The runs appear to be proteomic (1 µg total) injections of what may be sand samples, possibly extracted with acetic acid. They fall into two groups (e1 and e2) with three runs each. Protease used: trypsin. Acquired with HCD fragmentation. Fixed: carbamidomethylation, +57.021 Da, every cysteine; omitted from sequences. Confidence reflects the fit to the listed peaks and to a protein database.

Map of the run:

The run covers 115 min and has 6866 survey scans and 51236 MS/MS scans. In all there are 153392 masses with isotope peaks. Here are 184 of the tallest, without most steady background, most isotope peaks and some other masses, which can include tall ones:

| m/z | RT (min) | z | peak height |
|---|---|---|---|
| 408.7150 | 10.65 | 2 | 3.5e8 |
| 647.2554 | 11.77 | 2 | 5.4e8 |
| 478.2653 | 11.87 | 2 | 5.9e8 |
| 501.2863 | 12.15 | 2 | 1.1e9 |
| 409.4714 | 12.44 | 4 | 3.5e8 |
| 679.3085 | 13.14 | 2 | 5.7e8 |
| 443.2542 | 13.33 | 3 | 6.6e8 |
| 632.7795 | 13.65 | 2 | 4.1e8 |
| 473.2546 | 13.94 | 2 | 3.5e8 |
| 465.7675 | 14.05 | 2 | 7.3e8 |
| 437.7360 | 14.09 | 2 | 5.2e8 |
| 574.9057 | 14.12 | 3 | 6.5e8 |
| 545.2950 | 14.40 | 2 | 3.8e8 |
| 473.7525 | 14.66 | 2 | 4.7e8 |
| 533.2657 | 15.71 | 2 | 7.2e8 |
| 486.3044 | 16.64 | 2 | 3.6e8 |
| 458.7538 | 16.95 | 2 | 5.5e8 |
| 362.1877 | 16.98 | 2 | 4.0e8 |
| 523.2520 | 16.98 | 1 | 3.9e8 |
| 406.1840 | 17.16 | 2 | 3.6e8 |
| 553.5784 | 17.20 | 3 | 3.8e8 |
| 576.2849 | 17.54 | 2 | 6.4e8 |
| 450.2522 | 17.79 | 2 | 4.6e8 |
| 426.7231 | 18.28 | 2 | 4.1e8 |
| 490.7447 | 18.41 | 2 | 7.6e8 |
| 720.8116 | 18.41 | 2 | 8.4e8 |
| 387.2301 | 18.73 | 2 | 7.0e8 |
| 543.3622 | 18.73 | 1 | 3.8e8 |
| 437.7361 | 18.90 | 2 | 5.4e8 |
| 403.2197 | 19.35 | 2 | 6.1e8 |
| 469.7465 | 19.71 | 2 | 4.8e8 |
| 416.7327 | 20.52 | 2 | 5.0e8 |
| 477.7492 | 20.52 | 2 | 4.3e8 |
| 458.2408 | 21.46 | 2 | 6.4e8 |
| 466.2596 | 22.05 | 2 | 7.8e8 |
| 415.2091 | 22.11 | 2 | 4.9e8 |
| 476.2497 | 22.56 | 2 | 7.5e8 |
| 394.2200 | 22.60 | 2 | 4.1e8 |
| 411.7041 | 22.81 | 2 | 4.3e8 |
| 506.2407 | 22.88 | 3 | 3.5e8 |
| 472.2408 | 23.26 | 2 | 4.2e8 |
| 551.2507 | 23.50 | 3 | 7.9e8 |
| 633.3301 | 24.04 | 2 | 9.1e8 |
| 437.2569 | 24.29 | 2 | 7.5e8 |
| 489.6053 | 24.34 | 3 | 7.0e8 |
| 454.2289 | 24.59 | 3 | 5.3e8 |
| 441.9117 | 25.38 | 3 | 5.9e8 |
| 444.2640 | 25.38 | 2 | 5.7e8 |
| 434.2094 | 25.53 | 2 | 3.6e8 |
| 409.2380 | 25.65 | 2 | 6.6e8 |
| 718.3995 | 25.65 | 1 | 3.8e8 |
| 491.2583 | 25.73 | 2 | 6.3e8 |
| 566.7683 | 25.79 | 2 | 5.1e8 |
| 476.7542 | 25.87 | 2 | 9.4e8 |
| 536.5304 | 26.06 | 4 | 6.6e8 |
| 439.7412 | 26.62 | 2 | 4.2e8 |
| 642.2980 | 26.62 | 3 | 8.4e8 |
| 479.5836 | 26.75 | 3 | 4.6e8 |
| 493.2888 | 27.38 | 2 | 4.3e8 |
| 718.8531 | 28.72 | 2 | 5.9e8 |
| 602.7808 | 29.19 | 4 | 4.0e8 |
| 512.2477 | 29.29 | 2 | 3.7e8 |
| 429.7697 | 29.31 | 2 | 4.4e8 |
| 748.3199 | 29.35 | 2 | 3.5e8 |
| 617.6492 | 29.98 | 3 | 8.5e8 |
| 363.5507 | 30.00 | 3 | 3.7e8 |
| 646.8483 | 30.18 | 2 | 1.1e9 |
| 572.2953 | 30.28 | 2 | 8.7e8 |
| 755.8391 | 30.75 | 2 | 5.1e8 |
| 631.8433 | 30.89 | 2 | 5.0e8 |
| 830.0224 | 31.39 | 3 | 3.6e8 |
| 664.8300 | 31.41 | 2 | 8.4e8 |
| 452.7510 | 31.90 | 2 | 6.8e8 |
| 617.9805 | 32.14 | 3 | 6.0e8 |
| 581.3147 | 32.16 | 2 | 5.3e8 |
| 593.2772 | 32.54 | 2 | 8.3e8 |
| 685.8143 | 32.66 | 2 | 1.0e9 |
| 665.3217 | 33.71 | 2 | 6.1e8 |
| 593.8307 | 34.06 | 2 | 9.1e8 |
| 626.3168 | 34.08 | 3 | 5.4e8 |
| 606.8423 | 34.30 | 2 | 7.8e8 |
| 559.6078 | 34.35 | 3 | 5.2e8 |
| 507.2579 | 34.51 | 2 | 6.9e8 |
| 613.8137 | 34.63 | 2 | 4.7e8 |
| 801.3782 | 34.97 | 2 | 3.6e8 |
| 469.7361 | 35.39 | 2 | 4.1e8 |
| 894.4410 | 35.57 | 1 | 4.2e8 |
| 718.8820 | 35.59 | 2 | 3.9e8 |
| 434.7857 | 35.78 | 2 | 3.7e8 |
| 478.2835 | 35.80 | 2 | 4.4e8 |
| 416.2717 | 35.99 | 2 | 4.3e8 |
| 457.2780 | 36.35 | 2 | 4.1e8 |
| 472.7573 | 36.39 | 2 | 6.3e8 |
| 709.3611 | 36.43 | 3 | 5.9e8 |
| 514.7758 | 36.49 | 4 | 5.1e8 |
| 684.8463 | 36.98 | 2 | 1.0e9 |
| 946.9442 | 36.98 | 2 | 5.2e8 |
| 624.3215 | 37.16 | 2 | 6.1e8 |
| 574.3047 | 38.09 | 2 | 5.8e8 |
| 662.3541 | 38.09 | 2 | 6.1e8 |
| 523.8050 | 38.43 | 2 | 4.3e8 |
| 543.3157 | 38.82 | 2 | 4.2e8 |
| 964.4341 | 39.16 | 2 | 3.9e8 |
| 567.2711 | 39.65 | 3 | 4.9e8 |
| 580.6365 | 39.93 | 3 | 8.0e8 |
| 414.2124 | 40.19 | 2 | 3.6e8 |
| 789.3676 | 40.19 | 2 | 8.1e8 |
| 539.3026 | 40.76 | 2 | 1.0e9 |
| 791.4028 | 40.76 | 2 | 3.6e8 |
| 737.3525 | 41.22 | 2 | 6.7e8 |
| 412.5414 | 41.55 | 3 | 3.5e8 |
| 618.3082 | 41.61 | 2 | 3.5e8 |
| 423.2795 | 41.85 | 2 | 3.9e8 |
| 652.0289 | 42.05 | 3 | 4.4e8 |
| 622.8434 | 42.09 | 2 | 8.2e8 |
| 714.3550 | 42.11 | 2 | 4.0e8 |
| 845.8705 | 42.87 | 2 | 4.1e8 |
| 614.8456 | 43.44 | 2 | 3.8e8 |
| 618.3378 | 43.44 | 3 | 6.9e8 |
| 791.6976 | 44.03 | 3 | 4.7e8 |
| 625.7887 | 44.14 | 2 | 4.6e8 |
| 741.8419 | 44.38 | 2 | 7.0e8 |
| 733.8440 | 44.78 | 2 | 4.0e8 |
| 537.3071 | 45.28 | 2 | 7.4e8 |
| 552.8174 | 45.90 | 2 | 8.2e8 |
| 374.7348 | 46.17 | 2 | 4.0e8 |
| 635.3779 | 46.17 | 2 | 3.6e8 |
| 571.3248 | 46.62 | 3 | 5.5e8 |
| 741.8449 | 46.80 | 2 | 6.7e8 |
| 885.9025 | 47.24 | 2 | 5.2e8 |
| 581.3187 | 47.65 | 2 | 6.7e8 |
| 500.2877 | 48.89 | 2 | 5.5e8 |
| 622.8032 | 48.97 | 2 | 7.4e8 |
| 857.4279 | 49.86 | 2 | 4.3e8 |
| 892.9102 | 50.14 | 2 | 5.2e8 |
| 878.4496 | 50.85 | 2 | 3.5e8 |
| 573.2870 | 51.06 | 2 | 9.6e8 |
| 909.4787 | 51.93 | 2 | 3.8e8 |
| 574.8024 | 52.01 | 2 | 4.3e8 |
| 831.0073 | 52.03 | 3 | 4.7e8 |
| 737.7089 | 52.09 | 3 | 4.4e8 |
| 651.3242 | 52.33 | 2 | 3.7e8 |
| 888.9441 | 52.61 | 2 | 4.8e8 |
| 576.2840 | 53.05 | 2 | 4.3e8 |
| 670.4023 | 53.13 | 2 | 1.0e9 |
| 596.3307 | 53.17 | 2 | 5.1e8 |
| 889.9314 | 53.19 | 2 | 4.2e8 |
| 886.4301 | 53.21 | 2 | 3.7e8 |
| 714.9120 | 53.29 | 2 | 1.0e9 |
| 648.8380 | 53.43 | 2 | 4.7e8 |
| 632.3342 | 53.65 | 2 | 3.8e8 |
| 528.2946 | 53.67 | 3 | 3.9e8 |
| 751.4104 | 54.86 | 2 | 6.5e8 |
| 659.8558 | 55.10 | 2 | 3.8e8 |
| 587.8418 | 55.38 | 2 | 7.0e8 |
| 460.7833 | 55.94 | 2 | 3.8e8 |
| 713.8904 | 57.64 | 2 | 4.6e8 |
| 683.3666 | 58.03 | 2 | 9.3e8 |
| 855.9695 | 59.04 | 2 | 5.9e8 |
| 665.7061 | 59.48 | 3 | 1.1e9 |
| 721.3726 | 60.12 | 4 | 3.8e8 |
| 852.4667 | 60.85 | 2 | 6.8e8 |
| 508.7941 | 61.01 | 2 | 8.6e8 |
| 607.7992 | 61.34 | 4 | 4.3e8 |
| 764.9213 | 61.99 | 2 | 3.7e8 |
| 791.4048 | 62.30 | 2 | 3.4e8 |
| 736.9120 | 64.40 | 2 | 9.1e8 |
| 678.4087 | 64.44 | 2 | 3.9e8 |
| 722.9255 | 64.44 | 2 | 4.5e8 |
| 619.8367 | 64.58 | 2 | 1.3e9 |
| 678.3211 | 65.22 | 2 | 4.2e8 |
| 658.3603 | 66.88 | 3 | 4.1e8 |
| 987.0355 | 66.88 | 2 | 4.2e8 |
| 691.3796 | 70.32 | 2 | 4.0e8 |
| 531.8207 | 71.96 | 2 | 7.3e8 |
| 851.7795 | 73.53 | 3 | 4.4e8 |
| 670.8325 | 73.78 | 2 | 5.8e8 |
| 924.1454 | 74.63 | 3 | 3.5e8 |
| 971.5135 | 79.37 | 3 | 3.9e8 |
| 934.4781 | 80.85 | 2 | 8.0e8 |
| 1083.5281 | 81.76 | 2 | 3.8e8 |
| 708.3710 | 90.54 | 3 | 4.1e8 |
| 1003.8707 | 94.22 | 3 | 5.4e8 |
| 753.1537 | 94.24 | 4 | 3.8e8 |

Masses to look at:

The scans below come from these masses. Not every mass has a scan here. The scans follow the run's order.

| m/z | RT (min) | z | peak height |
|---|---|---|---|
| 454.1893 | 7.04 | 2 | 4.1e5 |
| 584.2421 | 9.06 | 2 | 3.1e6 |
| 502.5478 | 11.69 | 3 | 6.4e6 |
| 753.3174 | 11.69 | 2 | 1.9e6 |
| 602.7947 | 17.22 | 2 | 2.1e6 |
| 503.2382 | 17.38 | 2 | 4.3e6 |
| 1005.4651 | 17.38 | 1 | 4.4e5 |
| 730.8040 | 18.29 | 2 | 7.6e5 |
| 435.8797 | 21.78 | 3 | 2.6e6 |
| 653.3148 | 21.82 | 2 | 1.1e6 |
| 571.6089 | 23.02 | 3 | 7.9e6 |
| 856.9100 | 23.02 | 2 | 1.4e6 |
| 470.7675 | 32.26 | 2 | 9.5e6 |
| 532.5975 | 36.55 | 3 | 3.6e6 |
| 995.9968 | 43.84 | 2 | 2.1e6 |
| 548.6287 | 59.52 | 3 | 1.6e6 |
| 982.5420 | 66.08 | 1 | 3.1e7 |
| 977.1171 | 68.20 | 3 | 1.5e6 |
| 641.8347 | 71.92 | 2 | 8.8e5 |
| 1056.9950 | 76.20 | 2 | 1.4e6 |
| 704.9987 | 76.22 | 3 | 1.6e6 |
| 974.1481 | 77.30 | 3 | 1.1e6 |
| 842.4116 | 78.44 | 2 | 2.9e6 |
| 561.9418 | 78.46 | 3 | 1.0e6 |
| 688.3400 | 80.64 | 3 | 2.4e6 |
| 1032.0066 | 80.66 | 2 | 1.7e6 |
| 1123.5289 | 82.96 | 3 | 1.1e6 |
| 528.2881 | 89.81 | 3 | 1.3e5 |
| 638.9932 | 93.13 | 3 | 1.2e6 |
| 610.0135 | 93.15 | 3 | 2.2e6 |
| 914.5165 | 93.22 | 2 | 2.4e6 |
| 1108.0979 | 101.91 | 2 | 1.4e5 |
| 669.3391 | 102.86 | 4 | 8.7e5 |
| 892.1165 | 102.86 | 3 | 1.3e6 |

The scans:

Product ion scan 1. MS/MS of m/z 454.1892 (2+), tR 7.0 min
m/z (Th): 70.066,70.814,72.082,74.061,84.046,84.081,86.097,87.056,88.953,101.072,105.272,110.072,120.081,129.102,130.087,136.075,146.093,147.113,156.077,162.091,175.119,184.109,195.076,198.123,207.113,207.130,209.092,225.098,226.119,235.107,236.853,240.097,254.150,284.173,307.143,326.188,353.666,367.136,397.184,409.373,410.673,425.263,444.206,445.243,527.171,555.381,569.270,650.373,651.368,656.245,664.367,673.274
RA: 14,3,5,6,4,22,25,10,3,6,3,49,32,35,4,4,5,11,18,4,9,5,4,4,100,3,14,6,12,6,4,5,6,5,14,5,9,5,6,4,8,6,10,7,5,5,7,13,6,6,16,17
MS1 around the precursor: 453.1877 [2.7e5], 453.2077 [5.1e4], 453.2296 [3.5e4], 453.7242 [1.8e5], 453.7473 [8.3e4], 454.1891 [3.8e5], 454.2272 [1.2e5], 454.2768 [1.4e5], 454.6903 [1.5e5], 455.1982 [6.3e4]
Fragment ions: a(2) 207.113, imm. H 110.072, y(1)-H2O 129.102, imm. F 120.081, imm. K-NH3 84.081, y(5) 673.274, y(2) 307.143, y(1) 147.113, y(3) 444.206, imm. N 87.056, y(6)++ 410.673, b(2) 235.107, y(5)-NH3 656.245, internal NDH 367.136, internal NDHC 527.171, y(1)-NH3 130.087
Best candidate: SFNDHCK
Confidence: 98%

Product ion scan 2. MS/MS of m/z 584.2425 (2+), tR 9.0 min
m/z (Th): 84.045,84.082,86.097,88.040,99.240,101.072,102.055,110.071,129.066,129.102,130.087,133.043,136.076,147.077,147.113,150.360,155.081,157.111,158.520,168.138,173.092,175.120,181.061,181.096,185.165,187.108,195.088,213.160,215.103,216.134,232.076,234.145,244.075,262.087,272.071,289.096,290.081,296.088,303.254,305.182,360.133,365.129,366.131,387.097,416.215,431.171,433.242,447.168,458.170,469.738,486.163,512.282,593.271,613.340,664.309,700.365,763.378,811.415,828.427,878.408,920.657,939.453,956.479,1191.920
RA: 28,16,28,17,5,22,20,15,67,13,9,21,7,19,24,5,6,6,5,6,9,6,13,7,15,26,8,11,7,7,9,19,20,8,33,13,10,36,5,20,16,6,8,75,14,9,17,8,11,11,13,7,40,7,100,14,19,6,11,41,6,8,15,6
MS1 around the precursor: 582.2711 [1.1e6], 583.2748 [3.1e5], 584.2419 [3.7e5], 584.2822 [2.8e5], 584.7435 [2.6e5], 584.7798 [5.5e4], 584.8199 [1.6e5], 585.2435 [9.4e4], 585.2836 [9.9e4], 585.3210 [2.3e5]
Fragment ions: y(6) 664.309, b(3)-H2O 387.097, y(8) 878.408, y(5) 593.271, b(2)-H2O 272.071, imm. E-H2O 84.045, internal DV-CO 187.108, y(1) 147.113, imm. Q 101.072, imm. C(cam) 133.043, y(3) 305.182, a(1) 102.055, y(2) 234.145, y(7) 763.378, imm. D 88.040, y(4) 433.242, imm. K-NH3 84.082, internal ACQ 360.133, y(4)-NH3 416.215, b(4)-H2O 486.163, y(1)-H2O 129.102, internal CQ 289.096, b(2) 290.081, internal ACQA 431.171, internal AC 232.076, y(1)-NH3 130.087, internal CQAS 447.168, a(2) 262.087, y(2)-H2O 216.134, internal DV 215.103
Best candidate: ECDVACQASK
Confidence: 99%

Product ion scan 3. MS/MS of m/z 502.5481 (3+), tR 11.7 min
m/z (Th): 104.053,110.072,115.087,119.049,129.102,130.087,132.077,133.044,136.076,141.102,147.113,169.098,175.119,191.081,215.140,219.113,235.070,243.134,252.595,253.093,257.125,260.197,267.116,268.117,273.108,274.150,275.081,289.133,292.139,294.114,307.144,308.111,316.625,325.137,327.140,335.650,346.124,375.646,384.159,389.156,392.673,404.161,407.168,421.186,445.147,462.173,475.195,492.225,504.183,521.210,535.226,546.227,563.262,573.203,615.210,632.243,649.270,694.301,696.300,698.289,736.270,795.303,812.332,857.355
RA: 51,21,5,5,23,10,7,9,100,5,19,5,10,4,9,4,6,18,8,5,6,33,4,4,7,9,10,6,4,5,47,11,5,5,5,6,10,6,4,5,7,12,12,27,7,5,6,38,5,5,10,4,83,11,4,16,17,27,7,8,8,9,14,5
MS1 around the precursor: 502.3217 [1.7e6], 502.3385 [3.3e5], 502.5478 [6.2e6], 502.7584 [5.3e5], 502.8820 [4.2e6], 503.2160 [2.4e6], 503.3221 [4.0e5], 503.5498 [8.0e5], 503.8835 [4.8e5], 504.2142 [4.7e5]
Fragment ions: imm. Y 136.076, y(5) 563.262, imm. M 104.053, y(2) 307.144, y(4) 492.225, y(3) 421.186, y(6) 694.301, y(1)-H2O 129.102, imm. H 110.072, y(1) 147.113, b(6) 649.270, b(6)-NH3 632.243, b(7) 812.332, internal PGHD 407.168, y(3)-NH3 404.161, internal NC 275.081, internal PGHDQ 535.226, y(1)-NH3 130.087, imm. C(cam) 133.044, b(7)-NH3 795.303, internal PGHDQY 698.289, b(5)-NH3++ 252.595, y(12)++ 696.300, y(4)-NH3 475.195, internal AAN 257.125, y(2)-H2O 289.133, b(5) 521.210, b(4)-NH3 389.156, b(6)-NH3++ 316.625, b(6)++ 325.137, b(5)-NH3 504.183, internal HD 253.093, internal PGH 292.139
Best candidate: NPGHDQYMAANCK
Confidence: 99%

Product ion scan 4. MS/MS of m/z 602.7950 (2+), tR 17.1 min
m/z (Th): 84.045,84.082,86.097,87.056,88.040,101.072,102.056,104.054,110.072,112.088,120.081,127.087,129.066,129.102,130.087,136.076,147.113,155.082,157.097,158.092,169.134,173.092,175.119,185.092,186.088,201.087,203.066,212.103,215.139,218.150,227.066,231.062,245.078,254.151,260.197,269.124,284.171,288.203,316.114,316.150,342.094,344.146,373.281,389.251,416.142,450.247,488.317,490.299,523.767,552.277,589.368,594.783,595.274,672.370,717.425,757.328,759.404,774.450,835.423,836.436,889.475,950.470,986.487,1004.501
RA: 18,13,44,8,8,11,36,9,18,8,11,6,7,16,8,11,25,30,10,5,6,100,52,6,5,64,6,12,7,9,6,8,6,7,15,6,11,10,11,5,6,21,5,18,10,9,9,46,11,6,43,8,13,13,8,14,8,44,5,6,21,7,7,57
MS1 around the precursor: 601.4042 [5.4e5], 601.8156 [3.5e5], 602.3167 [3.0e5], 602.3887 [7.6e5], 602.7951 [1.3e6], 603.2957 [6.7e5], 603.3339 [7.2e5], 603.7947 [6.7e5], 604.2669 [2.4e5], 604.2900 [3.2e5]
Fragment ions: a(2) 173.092, b(2) 201.087, y(9) 1004.501, y(1) 175.119, y(4) 490.299, y(7) 774.450, imm. L/I 86.097, y(5) 589.368, imm. E 102.056, y(8) 889.475, y(3) 389.251, imm. E-H2O 84.045, b(3) 316.114, imm. Q 101.072, y(2) 288.203, internal DDGQ 416.142, y(6) 717.425, imm. D 88.040, imm. R-NH3 112.088, internal DD 231.062, y(9)-H2O 986.487, internal TI 215.139, internal ED-H2O 227.066, internal ED 245.078, internal DD-CO 203.066, y(1)-NH3 158.092, internal GQ 186.088
Best candidate: AEDDGQVTTIR
Confidence: 99%

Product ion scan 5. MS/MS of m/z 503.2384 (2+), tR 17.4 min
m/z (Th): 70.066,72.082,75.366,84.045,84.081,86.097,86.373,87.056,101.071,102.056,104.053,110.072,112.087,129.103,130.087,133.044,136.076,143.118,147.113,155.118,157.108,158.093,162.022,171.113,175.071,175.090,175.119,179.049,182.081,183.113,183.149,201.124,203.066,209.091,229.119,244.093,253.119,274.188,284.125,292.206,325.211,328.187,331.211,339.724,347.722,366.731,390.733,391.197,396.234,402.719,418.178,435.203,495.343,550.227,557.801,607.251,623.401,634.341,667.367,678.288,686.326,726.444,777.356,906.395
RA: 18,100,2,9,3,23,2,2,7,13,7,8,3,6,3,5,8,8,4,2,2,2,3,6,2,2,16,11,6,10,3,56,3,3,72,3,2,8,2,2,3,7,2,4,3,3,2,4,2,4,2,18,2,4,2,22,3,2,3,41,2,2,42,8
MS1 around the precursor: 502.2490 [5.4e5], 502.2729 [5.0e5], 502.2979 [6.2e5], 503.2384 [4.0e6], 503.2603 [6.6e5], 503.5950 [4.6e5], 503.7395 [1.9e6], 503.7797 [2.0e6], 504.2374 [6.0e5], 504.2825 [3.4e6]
Fragment ions: imm. V 72.082, b(2) 229.119, a(2) 201.124, y(7) 777.356, y(6) 678.288, y(5) 607.251, y(3) 435.203, y(1) 175.119, imm. E 102.056, imm. E-H2O 84.045, y(8) 906.395, internal VA-CO 143.118, imm. M 104.053, b(3) 328.187, internal VA 171.113, y(4) 550.227, imm. R-NH3 112.087, internal AGD 244.093, y(1)-NH3 158.093, y(3)-NH3 418.178, y(1)-H2O 157.108
Best candidate: VEVAGDMER
Confidence: 99%

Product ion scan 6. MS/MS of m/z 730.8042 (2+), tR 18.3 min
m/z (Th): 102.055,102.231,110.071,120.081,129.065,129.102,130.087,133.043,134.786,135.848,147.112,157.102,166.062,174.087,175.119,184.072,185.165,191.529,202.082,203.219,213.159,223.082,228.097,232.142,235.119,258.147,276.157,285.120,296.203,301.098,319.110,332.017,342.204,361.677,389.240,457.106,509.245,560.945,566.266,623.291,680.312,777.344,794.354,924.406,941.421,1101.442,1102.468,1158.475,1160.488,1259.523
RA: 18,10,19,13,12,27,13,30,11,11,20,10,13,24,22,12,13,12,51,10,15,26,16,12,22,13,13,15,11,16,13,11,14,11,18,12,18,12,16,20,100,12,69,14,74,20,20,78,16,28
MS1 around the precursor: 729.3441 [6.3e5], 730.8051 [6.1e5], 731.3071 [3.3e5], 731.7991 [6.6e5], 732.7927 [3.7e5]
Fragment ions: y(8) 680.312, y(12) 1158.475, y(10) 941.421, y(9) 794.354, b(2) 202.082, imm. C(cam) 133.043, y(13) 1259.523, a(2) 174.087, y(1) 175.119, y(7) 623.291, y(5) 509.245, y(6) 566.266, b(3)-H2O 285.120, imm. F 120.081, y(2) 232.142, b(2)-H2O 184.072
Best candidate: NSTGCFNGGGGGYGR
Confidence: 99%

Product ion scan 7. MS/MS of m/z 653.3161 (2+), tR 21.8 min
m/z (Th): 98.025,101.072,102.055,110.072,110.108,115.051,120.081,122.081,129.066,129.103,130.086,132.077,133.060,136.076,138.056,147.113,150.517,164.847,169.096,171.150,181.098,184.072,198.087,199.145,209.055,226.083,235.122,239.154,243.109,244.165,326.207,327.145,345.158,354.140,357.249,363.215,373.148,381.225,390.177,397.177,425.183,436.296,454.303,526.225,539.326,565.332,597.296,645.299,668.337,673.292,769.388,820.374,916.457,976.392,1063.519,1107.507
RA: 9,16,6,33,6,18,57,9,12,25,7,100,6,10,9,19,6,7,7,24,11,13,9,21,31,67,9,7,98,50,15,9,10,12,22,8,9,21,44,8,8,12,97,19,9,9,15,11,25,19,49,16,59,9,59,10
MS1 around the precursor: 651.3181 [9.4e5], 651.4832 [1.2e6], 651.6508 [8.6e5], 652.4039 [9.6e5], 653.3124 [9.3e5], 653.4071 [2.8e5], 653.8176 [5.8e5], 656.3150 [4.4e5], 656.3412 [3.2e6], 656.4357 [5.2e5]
Fragment ions: b(2) 243.109, b(2)-NH3 226.083, y(8) 916.457, y(9) 1063.519, imm. F 120.081, y(2) 244.165, y(7) 769.388, b(3) 390.177, imm. H 110.072, y(6) 668.337, y(1)-H2O 129.103, y(3) 381.225, y(1) 147.113, imm. Q 101.072, y(5) 597.296, internal SEH 354.140, internal HP 235.122, b(3)-NH3 373.148, y(3)-H2O 363.215, y(1)-NH3 130.086, imm. E 102.055
Best candidate: NQFFTASEHPK
Confidence: 99%

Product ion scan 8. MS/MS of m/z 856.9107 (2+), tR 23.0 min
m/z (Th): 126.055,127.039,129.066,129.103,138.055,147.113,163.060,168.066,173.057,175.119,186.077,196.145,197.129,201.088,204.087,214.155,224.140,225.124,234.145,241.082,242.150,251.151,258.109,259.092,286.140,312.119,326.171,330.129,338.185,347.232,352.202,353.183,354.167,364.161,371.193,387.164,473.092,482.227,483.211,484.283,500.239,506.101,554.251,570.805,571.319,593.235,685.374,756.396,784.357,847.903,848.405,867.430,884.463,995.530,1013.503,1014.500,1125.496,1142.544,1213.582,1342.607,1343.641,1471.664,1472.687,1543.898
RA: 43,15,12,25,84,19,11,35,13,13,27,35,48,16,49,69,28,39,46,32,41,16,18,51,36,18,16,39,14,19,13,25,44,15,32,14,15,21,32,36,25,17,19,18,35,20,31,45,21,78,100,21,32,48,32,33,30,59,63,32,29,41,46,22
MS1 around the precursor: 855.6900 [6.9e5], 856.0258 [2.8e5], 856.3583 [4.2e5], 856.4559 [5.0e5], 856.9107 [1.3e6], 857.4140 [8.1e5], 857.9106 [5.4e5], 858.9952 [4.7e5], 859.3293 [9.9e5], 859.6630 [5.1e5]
Fragment ions: precursor-NH3++ 848.405, precursor-H2O++ 847.903, a(2) 214.155, y(11) 1213.582, y(10) 1142.544, internal EE 259.092, y(2) 234.145, y(7) 756.396, b(3)-NH3 354.167, y(13) 1471.664, b(2) 242.150, b(2)-NH3 225.124, internal EEA 330.129, y(4) 484.283, y(5) 571.319, y(9) 13C 1014.500, y(12) 1342.607, y(8) 884.463, b(4)-NH3 483.211, internal EE-H2O 241.082, y(9) 1013.503, b(3) 371.193, y(6) 685.374, b(2)-H2O 224.140, b(4) 500.239, y(1)-H2O 129.103, b(3)-H2O 353.183, b(4)-H2O 482.227, y(8)-NH3 867.430, y(14)-NH3++ 784.357, b(5)-NH3 554.251, y(3) 347.232, y(1) 147.113, internal EQ 258.109, internal EEA-H2O 312.119, internal HL 251.151, internal EA 201.088, internal SHL 338.185
Best candidate: QLEEAEEQANSHLSK
Confidence: 99%

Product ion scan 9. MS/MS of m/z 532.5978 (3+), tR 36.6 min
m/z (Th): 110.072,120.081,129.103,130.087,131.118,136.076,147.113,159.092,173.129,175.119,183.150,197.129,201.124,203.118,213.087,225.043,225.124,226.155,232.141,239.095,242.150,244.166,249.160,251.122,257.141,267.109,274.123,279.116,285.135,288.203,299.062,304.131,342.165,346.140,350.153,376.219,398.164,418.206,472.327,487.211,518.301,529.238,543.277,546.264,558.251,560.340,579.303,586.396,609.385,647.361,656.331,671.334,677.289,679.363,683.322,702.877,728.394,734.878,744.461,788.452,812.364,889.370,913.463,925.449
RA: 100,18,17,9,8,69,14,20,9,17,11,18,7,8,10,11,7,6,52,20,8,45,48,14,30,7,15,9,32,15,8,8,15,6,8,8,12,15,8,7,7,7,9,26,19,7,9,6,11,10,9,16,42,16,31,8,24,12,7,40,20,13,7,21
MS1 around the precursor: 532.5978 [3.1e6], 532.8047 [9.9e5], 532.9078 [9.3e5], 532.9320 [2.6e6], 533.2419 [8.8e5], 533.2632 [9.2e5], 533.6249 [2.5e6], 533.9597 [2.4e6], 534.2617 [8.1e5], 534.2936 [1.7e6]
Fragment ions: imm. H 110.072, y(2) 232.141, b(2) 285.135, y(6) 683.322, a(2) 257.141, y(5) 546.264, y(8) 925.449, y(7) 812.364, b(5) 558.251, imm. F 120.081, y(1) 175.119, b(6) 671.334, y(4) 418.206, internal MAA 274.123, y(6)++ 342.165, internal FM-CO 251.122, b(3)-H2O 398.164, internal FM 279.116, y(12)++ 656.331, internal FMA 350.153, b(8) 913.463, y(5)-NH3 529.238, b(4) 487.211, internal EH 267.109
Best candidate: HFMAAILEHQADGR
Confidence: 99%

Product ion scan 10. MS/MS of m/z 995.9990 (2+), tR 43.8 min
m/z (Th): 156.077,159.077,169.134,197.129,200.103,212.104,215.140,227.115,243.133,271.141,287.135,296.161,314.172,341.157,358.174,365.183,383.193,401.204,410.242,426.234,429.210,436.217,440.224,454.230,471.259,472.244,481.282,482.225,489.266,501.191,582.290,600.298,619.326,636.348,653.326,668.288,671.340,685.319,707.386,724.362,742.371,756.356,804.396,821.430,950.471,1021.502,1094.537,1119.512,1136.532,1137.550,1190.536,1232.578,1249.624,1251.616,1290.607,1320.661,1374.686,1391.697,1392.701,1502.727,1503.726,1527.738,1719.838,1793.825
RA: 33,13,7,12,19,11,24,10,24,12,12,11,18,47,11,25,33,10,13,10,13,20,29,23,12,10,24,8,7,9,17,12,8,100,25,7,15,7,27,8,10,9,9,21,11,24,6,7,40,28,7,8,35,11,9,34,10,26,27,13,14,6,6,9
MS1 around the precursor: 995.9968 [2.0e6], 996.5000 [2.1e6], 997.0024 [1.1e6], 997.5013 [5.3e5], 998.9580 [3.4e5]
Fragment ions: y(6) 636.348, y(3) 341.157, y(11) 1136.532, y(12) 1249.624, y(13) 1320.661, y(1) 156.077, b(4)-H2O 383.193, y(4) 440.224, y(7) 707.386, y(14) 13C 1392.701, y(14) 1391.697, b(7)-H2O 653.326, internal PVVNA 481.282, b(2) 243.133, a(2) 215.140, y(10) 1021.502, b(5)-H2O 454.230, y(8) 821.430, internal AQ 200.103, b(3) 314.172, b(6)-H2O 582.290, b(7) 671.340, y(15)-NH3 13C 1503.726, internal PVVN 410.242, internal AS 159.077, y(15)-NH3 1502.727, internal SAQ 287.135, b(6) 600.298, internal PV 197.129, internal AQA 271.141, b(3)-H2O 296.161, internal ASAQ 358.174, y(9) 950.471, b(5) 472.244, y(14)-NH3 1374.686, y(2) 227.115, b(8) 742.371, b(4) 401.204, y(8)-NH3 804.396, b(8)-H2O 724.362, y(6)-NH3 619.326, y(12)-NH3 1232.578, y(11)-NH3 1119.512, internal PV-CO 169.134
Best candidate: ELASAQAALDAENAPVVNAH
Confidence: 99%

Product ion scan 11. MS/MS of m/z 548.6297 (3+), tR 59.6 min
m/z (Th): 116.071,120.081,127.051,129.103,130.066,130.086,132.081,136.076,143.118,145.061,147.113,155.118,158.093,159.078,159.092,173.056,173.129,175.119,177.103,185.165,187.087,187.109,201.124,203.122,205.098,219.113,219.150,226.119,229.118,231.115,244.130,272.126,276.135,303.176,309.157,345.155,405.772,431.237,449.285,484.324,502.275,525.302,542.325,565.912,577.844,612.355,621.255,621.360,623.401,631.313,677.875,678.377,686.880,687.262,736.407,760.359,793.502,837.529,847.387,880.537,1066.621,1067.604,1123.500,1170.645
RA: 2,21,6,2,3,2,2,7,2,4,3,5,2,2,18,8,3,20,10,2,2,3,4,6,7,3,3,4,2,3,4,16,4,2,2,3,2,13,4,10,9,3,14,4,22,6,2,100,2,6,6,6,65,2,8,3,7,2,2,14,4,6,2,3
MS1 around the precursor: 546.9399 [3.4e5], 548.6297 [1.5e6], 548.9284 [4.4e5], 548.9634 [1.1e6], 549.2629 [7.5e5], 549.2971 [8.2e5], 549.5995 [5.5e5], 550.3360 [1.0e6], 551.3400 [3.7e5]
Fragment ions: y(11)++ 621.360, y(12)++ 686.880, y(10)++ 577.844, y(1) 175.119, imm. W 159.092, b(3) 272.126, y(8)-NH3 880.537, y(9)++ 542.325, y(4) 484.324, b(2) 173.056, y(7)-NH3 793.502, internal VM-CO 203.122, y(11)-H2O++ 612.355, y(12)-H2O++ 13C 678.377, y(12)-H2O++ 677.875, a(3) 244.130, y(8)++ 449.285, y(9)-NH3 1066.621, a(2) 145.061, internal VM 231.115, internal SAW 345.155, internal SA 159.078, y(5)-NH3 623.401, y(7)++ 405.772, y(1)-NH3 158.093
Best candidate: GDVMSAWSGLRPLVR
Confidence: 99%
Apparently also in the isolation window: GFAFVEFSEEAGAQR [z=3] - b(2) 205.098, b(3) 276.135, y(2) 303.176, y(4) 431.237, y(5) 502.275, y(6) 631.313, y(7) 760.359, y(8) 847.387, y(10) 1123.500

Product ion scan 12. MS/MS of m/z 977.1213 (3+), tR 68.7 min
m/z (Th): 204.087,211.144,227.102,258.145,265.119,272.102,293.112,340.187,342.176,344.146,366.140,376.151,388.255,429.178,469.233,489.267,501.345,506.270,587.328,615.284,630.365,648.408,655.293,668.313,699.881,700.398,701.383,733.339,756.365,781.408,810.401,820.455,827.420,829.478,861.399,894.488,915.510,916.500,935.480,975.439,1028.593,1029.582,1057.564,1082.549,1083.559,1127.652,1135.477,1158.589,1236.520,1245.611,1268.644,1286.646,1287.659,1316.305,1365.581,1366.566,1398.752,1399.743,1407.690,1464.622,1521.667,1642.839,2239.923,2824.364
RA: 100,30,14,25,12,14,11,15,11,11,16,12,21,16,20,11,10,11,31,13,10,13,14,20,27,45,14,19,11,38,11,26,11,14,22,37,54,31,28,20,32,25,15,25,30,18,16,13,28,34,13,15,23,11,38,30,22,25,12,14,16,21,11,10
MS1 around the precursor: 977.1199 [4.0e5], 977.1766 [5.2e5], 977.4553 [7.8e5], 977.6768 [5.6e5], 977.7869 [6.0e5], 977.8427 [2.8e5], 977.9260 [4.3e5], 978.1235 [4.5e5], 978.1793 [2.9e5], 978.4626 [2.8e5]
Fragment ions: y(10) 1245.611, b(2) 211.144, y(9) 13C 1083.559, y(8) 935.480, y(7) 820.455, y(9) 1082.549, y(2)-NH3 258.145, y(3) 388.255, b(4) 469.233, b(13) 1521.667, b(3) 340.187, b(6) 655.293, b(11)++ 615.284, y(5) 648.408, internal DFLI 489.267, y(4) 501.345
Best candidate: PLEEGESKEETYEYYFDGDFLIQK
Confidence: 99%

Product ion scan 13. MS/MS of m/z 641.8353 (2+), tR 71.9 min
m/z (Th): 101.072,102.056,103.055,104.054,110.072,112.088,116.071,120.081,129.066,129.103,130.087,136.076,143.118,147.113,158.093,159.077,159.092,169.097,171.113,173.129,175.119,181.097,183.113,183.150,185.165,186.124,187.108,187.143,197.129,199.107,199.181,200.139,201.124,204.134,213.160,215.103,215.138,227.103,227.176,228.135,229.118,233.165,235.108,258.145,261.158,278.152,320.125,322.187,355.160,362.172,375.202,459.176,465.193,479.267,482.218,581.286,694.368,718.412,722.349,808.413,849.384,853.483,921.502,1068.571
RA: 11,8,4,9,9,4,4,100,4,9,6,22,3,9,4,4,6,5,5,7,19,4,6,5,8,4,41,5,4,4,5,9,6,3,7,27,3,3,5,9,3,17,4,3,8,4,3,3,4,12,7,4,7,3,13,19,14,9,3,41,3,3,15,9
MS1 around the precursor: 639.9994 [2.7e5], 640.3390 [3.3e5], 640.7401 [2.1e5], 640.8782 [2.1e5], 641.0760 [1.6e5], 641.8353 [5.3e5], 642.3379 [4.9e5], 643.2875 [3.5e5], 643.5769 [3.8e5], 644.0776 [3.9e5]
Fragment ions: imm. F 120.081, y(6) 808.413, a(2) 187.108, b(2) 215.103, y(4) 581.286, y(1) 175.119, internal FI-CO 233.165, y(7) 921.502, y(5) 694.368, y(3) 482.218, b(3) 362.172, internal IN 228.135, internal IN-CO 200.139, y(8) 1068.571, internal FI 261.158, internal LV-CO 185.165, internal LV 213.160, internal FIN 375.202, y(3)-NH3 465.193, y(1)-NH3 158.093, imm. R-NH3 112.088, y(2) 322.187
Best candidate: DVFINLVCFR
Confidence: 99%

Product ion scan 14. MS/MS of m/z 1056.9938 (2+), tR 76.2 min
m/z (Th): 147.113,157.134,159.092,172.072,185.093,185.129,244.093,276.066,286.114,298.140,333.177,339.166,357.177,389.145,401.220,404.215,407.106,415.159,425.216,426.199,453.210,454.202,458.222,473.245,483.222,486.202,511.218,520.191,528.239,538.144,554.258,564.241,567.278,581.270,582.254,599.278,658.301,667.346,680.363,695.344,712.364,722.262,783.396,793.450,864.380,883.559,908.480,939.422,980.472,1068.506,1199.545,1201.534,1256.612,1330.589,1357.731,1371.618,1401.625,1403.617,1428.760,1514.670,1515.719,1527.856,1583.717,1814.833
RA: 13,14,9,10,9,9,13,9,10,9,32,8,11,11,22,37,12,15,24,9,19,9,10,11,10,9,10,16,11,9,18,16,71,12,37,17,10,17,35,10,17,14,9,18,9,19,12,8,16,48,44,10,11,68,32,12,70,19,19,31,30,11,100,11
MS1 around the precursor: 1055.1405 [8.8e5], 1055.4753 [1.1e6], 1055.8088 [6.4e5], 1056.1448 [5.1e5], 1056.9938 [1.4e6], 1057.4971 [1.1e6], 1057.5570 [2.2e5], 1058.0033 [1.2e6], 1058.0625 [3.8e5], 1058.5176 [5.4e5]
Fragment ions: y(5) 567.278, y(12) 1401.625, y(11) 1330.589, y(9) 1068.506, y(10) 1199.545, y(4) 404.215, b(7)-NH3 582.254, y(6) 680.363, y(3) 333.177, b(6)-NH3 453.210, y(7) 793.450, b(7) 599.278, b(8) 712.364, internal MCDI 520.191, a(2) 157.134, internal NE 244.093, y(1) 147.113, y(8) 908.480, internal MCD 407.106, b(7)-H2O 581.270, internal NEL 357.177, y(16) 1814.833, b(8)-NH3 695.344, internal GGGN 286.114, internal GN 172.072, b(2) 185.129, internal MMCD 538.144, b(9) 783.396, internal CD 276.066, internal NEL-H2O 339.166
Best candidate: ALGGGNELAMMCDIIYAGEK
Confidence: 99%

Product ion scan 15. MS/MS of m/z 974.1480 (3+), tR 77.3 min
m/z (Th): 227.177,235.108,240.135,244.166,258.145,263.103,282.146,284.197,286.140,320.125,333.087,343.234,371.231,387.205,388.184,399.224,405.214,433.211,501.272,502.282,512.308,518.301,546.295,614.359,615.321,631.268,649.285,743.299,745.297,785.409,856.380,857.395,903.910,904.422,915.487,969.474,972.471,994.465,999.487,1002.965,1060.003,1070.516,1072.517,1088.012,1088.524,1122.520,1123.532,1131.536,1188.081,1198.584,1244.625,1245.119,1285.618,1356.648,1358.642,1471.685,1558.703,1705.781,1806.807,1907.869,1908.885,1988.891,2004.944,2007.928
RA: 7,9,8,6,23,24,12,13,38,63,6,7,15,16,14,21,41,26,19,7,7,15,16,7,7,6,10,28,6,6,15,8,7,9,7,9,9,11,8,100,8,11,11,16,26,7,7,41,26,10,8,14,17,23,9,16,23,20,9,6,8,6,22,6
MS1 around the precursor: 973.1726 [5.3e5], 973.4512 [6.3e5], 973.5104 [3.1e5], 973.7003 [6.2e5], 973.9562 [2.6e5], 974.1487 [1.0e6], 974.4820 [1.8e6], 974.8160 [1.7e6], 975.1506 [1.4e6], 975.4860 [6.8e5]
Fragment ions: nothing assigned
Best candidate: no peptide assigned

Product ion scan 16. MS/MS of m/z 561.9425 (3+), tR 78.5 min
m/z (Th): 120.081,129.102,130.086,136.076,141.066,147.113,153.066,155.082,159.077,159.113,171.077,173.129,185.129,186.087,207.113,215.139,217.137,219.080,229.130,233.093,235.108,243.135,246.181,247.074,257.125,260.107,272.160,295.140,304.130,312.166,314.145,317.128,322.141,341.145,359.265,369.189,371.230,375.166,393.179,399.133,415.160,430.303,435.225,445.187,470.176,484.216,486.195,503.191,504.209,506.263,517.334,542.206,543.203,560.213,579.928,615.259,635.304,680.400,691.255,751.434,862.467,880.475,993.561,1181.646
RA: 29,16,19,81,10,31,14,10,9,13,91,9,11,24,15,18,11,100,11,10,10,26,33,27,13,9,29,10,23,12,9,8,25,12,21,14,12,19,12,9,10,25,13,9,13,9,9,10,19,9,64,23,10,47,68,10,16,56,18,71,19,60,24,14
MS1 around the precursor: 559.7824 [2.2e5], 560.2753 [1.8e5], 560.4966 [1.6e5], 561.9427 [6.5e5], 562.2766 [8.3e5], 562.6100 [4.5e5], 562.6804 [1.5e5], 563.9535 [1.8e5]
Fragment ions: a(2) 219.080, imm. Y 136.076, y(7) 751.434, y(5) 517.334, y(8) 880.475, y(6) 680.400, b(7) 560.213, y(2) 246.181, y(1) 147.113, internal SAL 272.160, b(2) 247.074, internal LE 243.135, internal AYS 322.141, y(4) 430.303, y(9) 993.561, internal GGA 186.087, internal AYS-H2O 304.130, b(7)-H2O 542.206, y(3) 359.265, y(1)-NH3 130.086, y(8)-H2O 862.467, b(8) 691.255, internal LE-CO 215.139, y(1)-H2O 129.102, internal AY-CO 207.113, internal YSAL 435.225, internal GGAA 257.125, internal SALV 371.230, internal AYSA 393.179, internal AL 185.129, b(6) 503.191, internal AY 235.108, internal SA-H2O 141.066, internal AGM 260.107, internal SA 159.077, internal MGGA 317.128
Best candidate: DMGGAAGMLEAYSALVK
Confidence: 99%

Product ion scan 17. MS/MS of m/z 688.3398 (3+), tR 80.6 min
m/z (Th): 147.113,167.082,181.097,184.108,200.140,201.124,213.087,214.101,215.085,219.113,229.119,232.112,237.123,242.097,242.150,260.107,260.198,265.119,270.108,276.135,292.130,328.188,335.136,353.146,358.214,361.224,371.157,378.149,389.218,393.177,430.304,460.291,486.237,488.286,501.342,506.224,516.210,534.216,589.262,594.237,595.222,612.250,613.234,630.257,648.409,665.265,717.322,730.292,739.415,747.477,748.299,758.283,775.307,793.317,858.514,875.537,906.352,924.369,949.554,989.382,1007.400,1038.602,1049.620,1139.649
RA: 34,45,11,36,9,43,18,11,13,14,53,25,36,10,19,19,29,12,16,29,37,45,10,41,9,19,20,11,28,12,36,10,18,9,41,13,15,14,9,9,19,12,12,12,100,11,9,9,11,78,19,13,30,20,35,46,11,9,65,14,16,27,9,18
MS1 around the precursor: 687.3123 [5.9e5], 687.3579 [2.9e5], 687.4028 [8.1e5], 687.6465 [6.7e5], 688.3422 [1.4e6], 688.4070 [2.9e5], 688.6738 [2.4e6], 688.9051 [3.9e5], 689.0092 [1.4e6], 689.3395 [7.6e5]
Fragment ions: y(6) 648.409, y(7) 747.477, y(8) 875.537, y(5) 501.342, internal YQ 292.130, internal TY-CO 237.123, y(4) 430.304, y(8)-NH3 858.514, y(1) 147.113, b(7)-H2O 775.307, y(2) 260.198, internal FAG 276.135, internal FAGL 389.218, y(9) 1038.602, a(2) 232.112, internal PDGT 371.157, b(7) 793.317, b(2) 260.107, internal AGL 242.150, y(10) 1139.649, internal PD 213.087, internal PDG 270.108, b(9)-H2O 1007.400, internal FA 219.113, internal TYQ 393.177, internal TY 265.119, b(6) 630.257, b(6)-NH3 613.234, b(6)-H2O 612.250, internal PDGTYM 665.265, b(8)-H2O 906.352, b(2)-H2O 242.097, b(8) 924.369
Best candidate: QMPDGTYMTYQVFAGLIK
Confidence: 99%

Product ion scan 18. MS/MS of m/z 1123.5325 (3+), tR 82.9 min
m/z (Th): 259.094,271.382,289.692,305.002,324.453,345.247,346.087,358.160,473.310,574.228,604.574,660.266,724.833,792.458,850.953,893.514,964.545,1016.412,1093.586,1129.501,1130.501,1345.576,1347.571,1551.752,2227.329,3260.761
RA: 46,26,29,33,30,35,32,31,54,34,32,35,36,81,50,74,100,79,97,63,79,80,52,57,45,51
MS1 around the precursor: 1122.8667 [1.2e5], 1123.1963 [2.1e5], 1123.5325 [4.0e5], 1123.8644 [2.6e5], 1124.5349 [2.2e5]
Fragment ions: y(9) 964.545, y(10) 1093.586, y(7) 792.458, b(12) 1345.576, b(10) 13C 1130.501, b(9) 1016.412, y(8) 893.514, b(10) 1129.501, y(14) 1551.752, y(4) 473.310, internal EE 259.094, internal PTCTEA 660.266, y(3) 345.247, internal DDD 346.087, internal EVE 358.160
Best candidate: VPCPTCTEALSEVEEIDDDIEATGYVQVVK picked at isotope +2
Confidence: 90%

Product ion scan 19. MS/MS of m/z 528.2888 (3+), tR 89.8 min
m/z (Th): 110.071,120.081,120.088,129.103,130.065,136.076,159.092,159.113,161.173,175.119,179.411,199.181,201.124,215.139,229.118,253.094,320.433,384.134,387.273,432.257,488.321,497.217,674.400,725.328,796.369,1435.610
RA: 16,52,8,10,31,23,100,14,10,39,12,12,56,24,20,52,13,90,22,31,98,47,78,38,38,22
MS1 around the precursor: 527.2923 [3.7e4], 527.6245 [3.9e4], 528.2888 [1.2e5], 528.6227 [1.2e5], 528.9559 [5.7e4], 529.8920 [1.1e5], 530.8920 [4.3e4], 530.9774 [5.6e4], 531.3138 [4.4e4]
Fragment ions: imm. W 159.092, y(4) 488.321, b(3) 384.134, y(5) 674.400, internal LD-CO 201.124, b(2) 253.094, b(4) 497.217, y(1) 175.119, b(7) 796.369, b(6) 725.328, internal TL 215.139, y(3) 387.273, internal LD 229.118, imm. H 110.071
Best candidate: DHMILDALWTLVR
Confidence: 99%

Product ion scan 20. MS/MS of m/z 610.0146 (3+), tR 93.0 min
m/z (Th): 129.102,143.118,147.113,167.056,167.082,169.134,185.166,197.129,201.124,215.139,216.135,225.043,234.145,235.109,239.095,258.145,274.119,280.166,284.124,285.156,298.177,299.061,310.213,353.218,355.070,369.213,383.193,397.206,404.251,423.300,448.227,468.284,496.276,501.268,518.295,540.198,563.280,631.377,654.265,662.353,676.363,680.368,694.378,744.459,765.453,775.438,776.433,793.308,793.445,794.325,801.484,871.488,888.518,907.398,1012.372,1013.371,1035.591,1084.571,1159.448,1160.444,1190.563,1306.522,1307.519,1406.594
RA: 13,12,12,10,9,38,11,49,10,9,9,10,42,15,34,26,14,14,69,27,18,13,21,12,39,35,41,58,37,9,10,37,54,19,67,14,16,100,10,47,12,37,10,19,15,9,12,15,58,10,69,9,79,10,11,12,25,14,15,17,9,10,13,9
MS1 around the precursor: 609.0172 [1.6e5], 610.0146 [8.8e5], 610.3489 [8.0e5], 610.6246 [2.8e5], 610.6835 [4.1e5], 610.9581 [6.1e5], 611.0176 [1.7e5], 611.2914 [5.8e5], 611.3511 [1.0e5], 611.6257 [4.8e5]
Fragment ions: y(6) 631.377, y(9) 888.518, internal PAD 284.124, y(8) 801.484, y(5) 518.295, b(8) 793.445, internal PADI 397.206, b(5) 496.276, b(2) 197.129, b(7)-H2O 662.353, y(2) 234.145, b(4) 383.193, a(2) 169.134, b(7) 680.368, y(4) 404.251, a(5) 468.284, internal LNG 285.156, internal SGL 258.145, y(10) 1035.591, y(7) 744.459, y(5)-NH3 501.268, internal IPS 298.177, internal FS 235.109, a(8) 765.453, internal IPS-H2O 280.166, b(11) 1084.571, y(1)-H2O 129.102, y(1) 147.113, internal SL 201.124, y(9)-NH3 871.488, y(2)-H2O 216.135, b(8)-H2O 775.438
Best candidate: VPADIPSLFSGLLNGLSK
Confidence: 98%

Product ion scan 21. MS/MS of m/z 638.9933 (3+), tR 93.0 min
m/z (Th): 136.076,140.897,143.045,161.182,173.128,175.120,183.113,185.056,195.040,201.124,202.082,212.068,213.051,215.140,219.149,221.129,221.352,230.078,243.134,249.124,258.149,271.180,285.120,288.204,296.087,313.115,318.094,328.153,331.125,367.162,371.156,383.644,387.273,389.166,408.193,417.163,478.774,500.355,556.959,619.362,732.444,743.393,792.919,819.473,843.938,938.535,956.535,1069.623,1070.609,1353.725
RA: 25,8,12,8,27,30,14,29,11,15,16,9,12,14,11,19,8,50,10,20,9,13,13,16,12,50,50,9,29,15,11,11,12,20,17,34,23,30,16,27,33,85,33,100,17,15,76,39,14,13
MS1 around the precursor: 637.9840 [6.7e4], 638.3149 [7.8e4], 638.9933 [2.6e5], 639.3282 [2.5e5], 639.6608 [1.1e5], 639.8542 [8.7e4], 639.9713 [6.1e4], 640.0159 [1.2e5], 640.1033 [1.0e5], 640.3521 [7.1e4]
Fragment ions: y(7) 819.473, y(13)++ 743.393, y(8) 956.535, b(2) 230.078, b(3)-H2O 313.115, internal SDD 318.094, y(9) 1069.623, internal VSDD 417.163, y(14)++ 792.919, y(6) 732.444, y(1) 175.120, b(3) 331.125, y(5) 619.362, internal TV-CO 173.128, y(8)++ 478.774, a(2) 202.082, y(2) 288.204, internal TV 201.124, y(8)-H2O 938.535, internal TV-H2O 183.113, y(2)-NH3 271.180, b(2)-NH3 213.051, b(2)-H2O 212.068
Best candidate: DNTVSDDVLHSLSMLLR
Confidence: 99%

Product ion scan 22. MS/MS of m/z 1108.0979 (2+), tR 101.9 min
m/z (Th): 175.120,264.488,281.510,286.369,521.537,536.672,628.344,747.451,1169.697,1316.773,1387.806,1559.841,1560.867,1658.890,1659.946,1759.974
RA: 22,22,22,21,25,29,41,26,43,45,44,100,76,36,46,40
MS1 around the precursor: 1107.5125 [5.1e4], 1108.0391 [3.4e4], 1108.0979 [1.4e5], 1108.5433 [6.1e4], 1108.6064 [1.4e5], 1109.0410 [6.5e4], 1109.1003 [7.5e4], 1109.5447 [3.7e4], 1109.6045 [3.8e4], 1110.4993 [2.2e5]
Fragment ions: y(15) 1559.841, y(12) 1316.773, y(13) 1387.806, y(11) 1169.697, y(17) 1759.974, y(1) 175.120
Best candidate: VINETVGDAFADLLAVEAVLR
Confidence: 90%

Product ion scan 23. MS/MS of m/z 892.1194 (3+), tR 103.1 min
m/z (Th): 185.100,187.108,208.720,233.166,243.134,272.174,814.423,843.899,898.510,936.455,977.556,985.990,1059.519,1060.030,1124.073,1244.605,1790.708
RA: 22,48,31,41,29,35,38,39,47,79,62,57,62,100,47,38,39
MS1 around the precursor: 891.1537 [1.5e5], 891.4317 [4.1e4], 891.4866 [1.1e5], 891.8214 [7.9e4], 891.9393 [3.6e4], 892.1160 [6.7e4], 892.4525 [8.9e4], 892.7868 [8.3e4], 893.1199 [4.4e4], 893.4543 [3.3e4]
Fragment ions: y(18)++ 13C 1060.030, y(16)++ 936.455, y(18)++ 1059.519, y(17)++ 985.990, b(2) 187.108, y(7) 898.510, y(21)++ 1244.605, y(14)++ 814.423, y(2) 272.174, internal LE 243.134
Best candidate: SVLEQFVDEIGEESVDLIEDRPR
Confidence: 90%

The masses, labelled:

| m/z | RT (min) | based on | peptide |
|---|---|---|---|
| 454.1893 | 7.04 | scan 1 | SFNDHCK |
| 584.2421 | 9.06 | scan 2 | ECDVACQASK |
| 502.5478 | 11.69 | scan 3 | NPGHDQYMAANCK |
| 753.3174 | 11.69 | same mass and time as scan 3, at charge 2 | NPGHDQYMAANCK |
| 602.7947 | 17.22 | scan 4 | AEDDGQVTTIR |
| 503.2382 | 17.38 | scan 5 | VEVAGDMER |
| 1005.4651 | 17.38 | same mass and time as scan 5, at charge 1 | VEVAGDMER |
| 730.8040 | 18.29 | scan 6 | NSTGCFNGGGGGYGR |
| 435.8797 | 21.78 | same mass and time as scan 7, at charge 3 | NQFFTASEHPK |
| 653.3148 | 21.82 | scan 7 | NQFFTASEHPK |
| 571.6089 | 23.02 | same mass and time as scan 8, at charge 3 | QLEEAEEQANSHLSK |
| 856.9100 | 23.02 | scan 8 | QLEEAEEQANSHLSK |
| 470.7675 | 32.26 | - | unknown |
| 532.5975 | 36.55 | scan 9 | HFMAAILEHQADGR |
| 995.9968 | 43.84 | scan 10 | ELASAQAALDAENAPVVNAH |
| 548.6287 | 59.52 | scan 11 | GDVMSAWSGLRPLVR |
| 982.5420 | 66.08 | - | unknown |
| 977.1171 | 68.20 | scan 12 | PLEEGESKEETYEYYFDGDFLIQK |
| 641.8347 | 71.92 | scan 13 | DVFINLVCFR |
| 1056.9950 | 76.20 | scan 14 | ALGGGNELAMMCDIIYAGEK |
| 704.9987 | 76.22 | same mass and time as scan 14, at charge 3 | ALGGGNELAMMCDIIYAGEK |
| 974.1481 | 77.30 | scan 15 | unknown |
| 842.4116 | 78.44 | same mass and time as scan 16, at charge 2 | DMGGAAGMLEAYSALVK |
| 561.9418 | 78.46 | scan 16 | DMGGAAGMLEAYSALVK |
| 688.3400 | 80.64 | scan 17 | QMPDGTYMTYQVFAGLIK |
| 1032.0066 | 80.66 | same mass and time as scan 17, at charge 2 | QMPDGTYMTYQVFAGLIK |
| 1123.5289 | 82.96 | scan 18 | VPCPTCTEALSEVEEIDDDIEATGYVQVVK picked at isotope +2 |
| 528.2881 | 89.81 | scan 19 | DHMILDALWTLVR |
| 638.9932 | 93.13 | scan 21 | DNTVSDDVLHSLSMLLR |
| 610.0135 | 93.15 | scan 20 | VPADIPSLFSGLLNGLSK |
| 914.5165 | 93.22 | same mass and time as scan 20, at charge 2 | VPADIPSLFSGLLNGLSK |
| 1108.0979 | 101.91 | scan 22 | VINETVGDAFADLLAVEAVLR |
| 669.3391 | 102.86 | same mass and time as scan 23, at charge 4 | SVLEQFVDEIGEESVDLIEDRPR |
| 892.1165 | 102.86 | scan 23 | SVLEQFVDEIGEESVDLIEDRPR |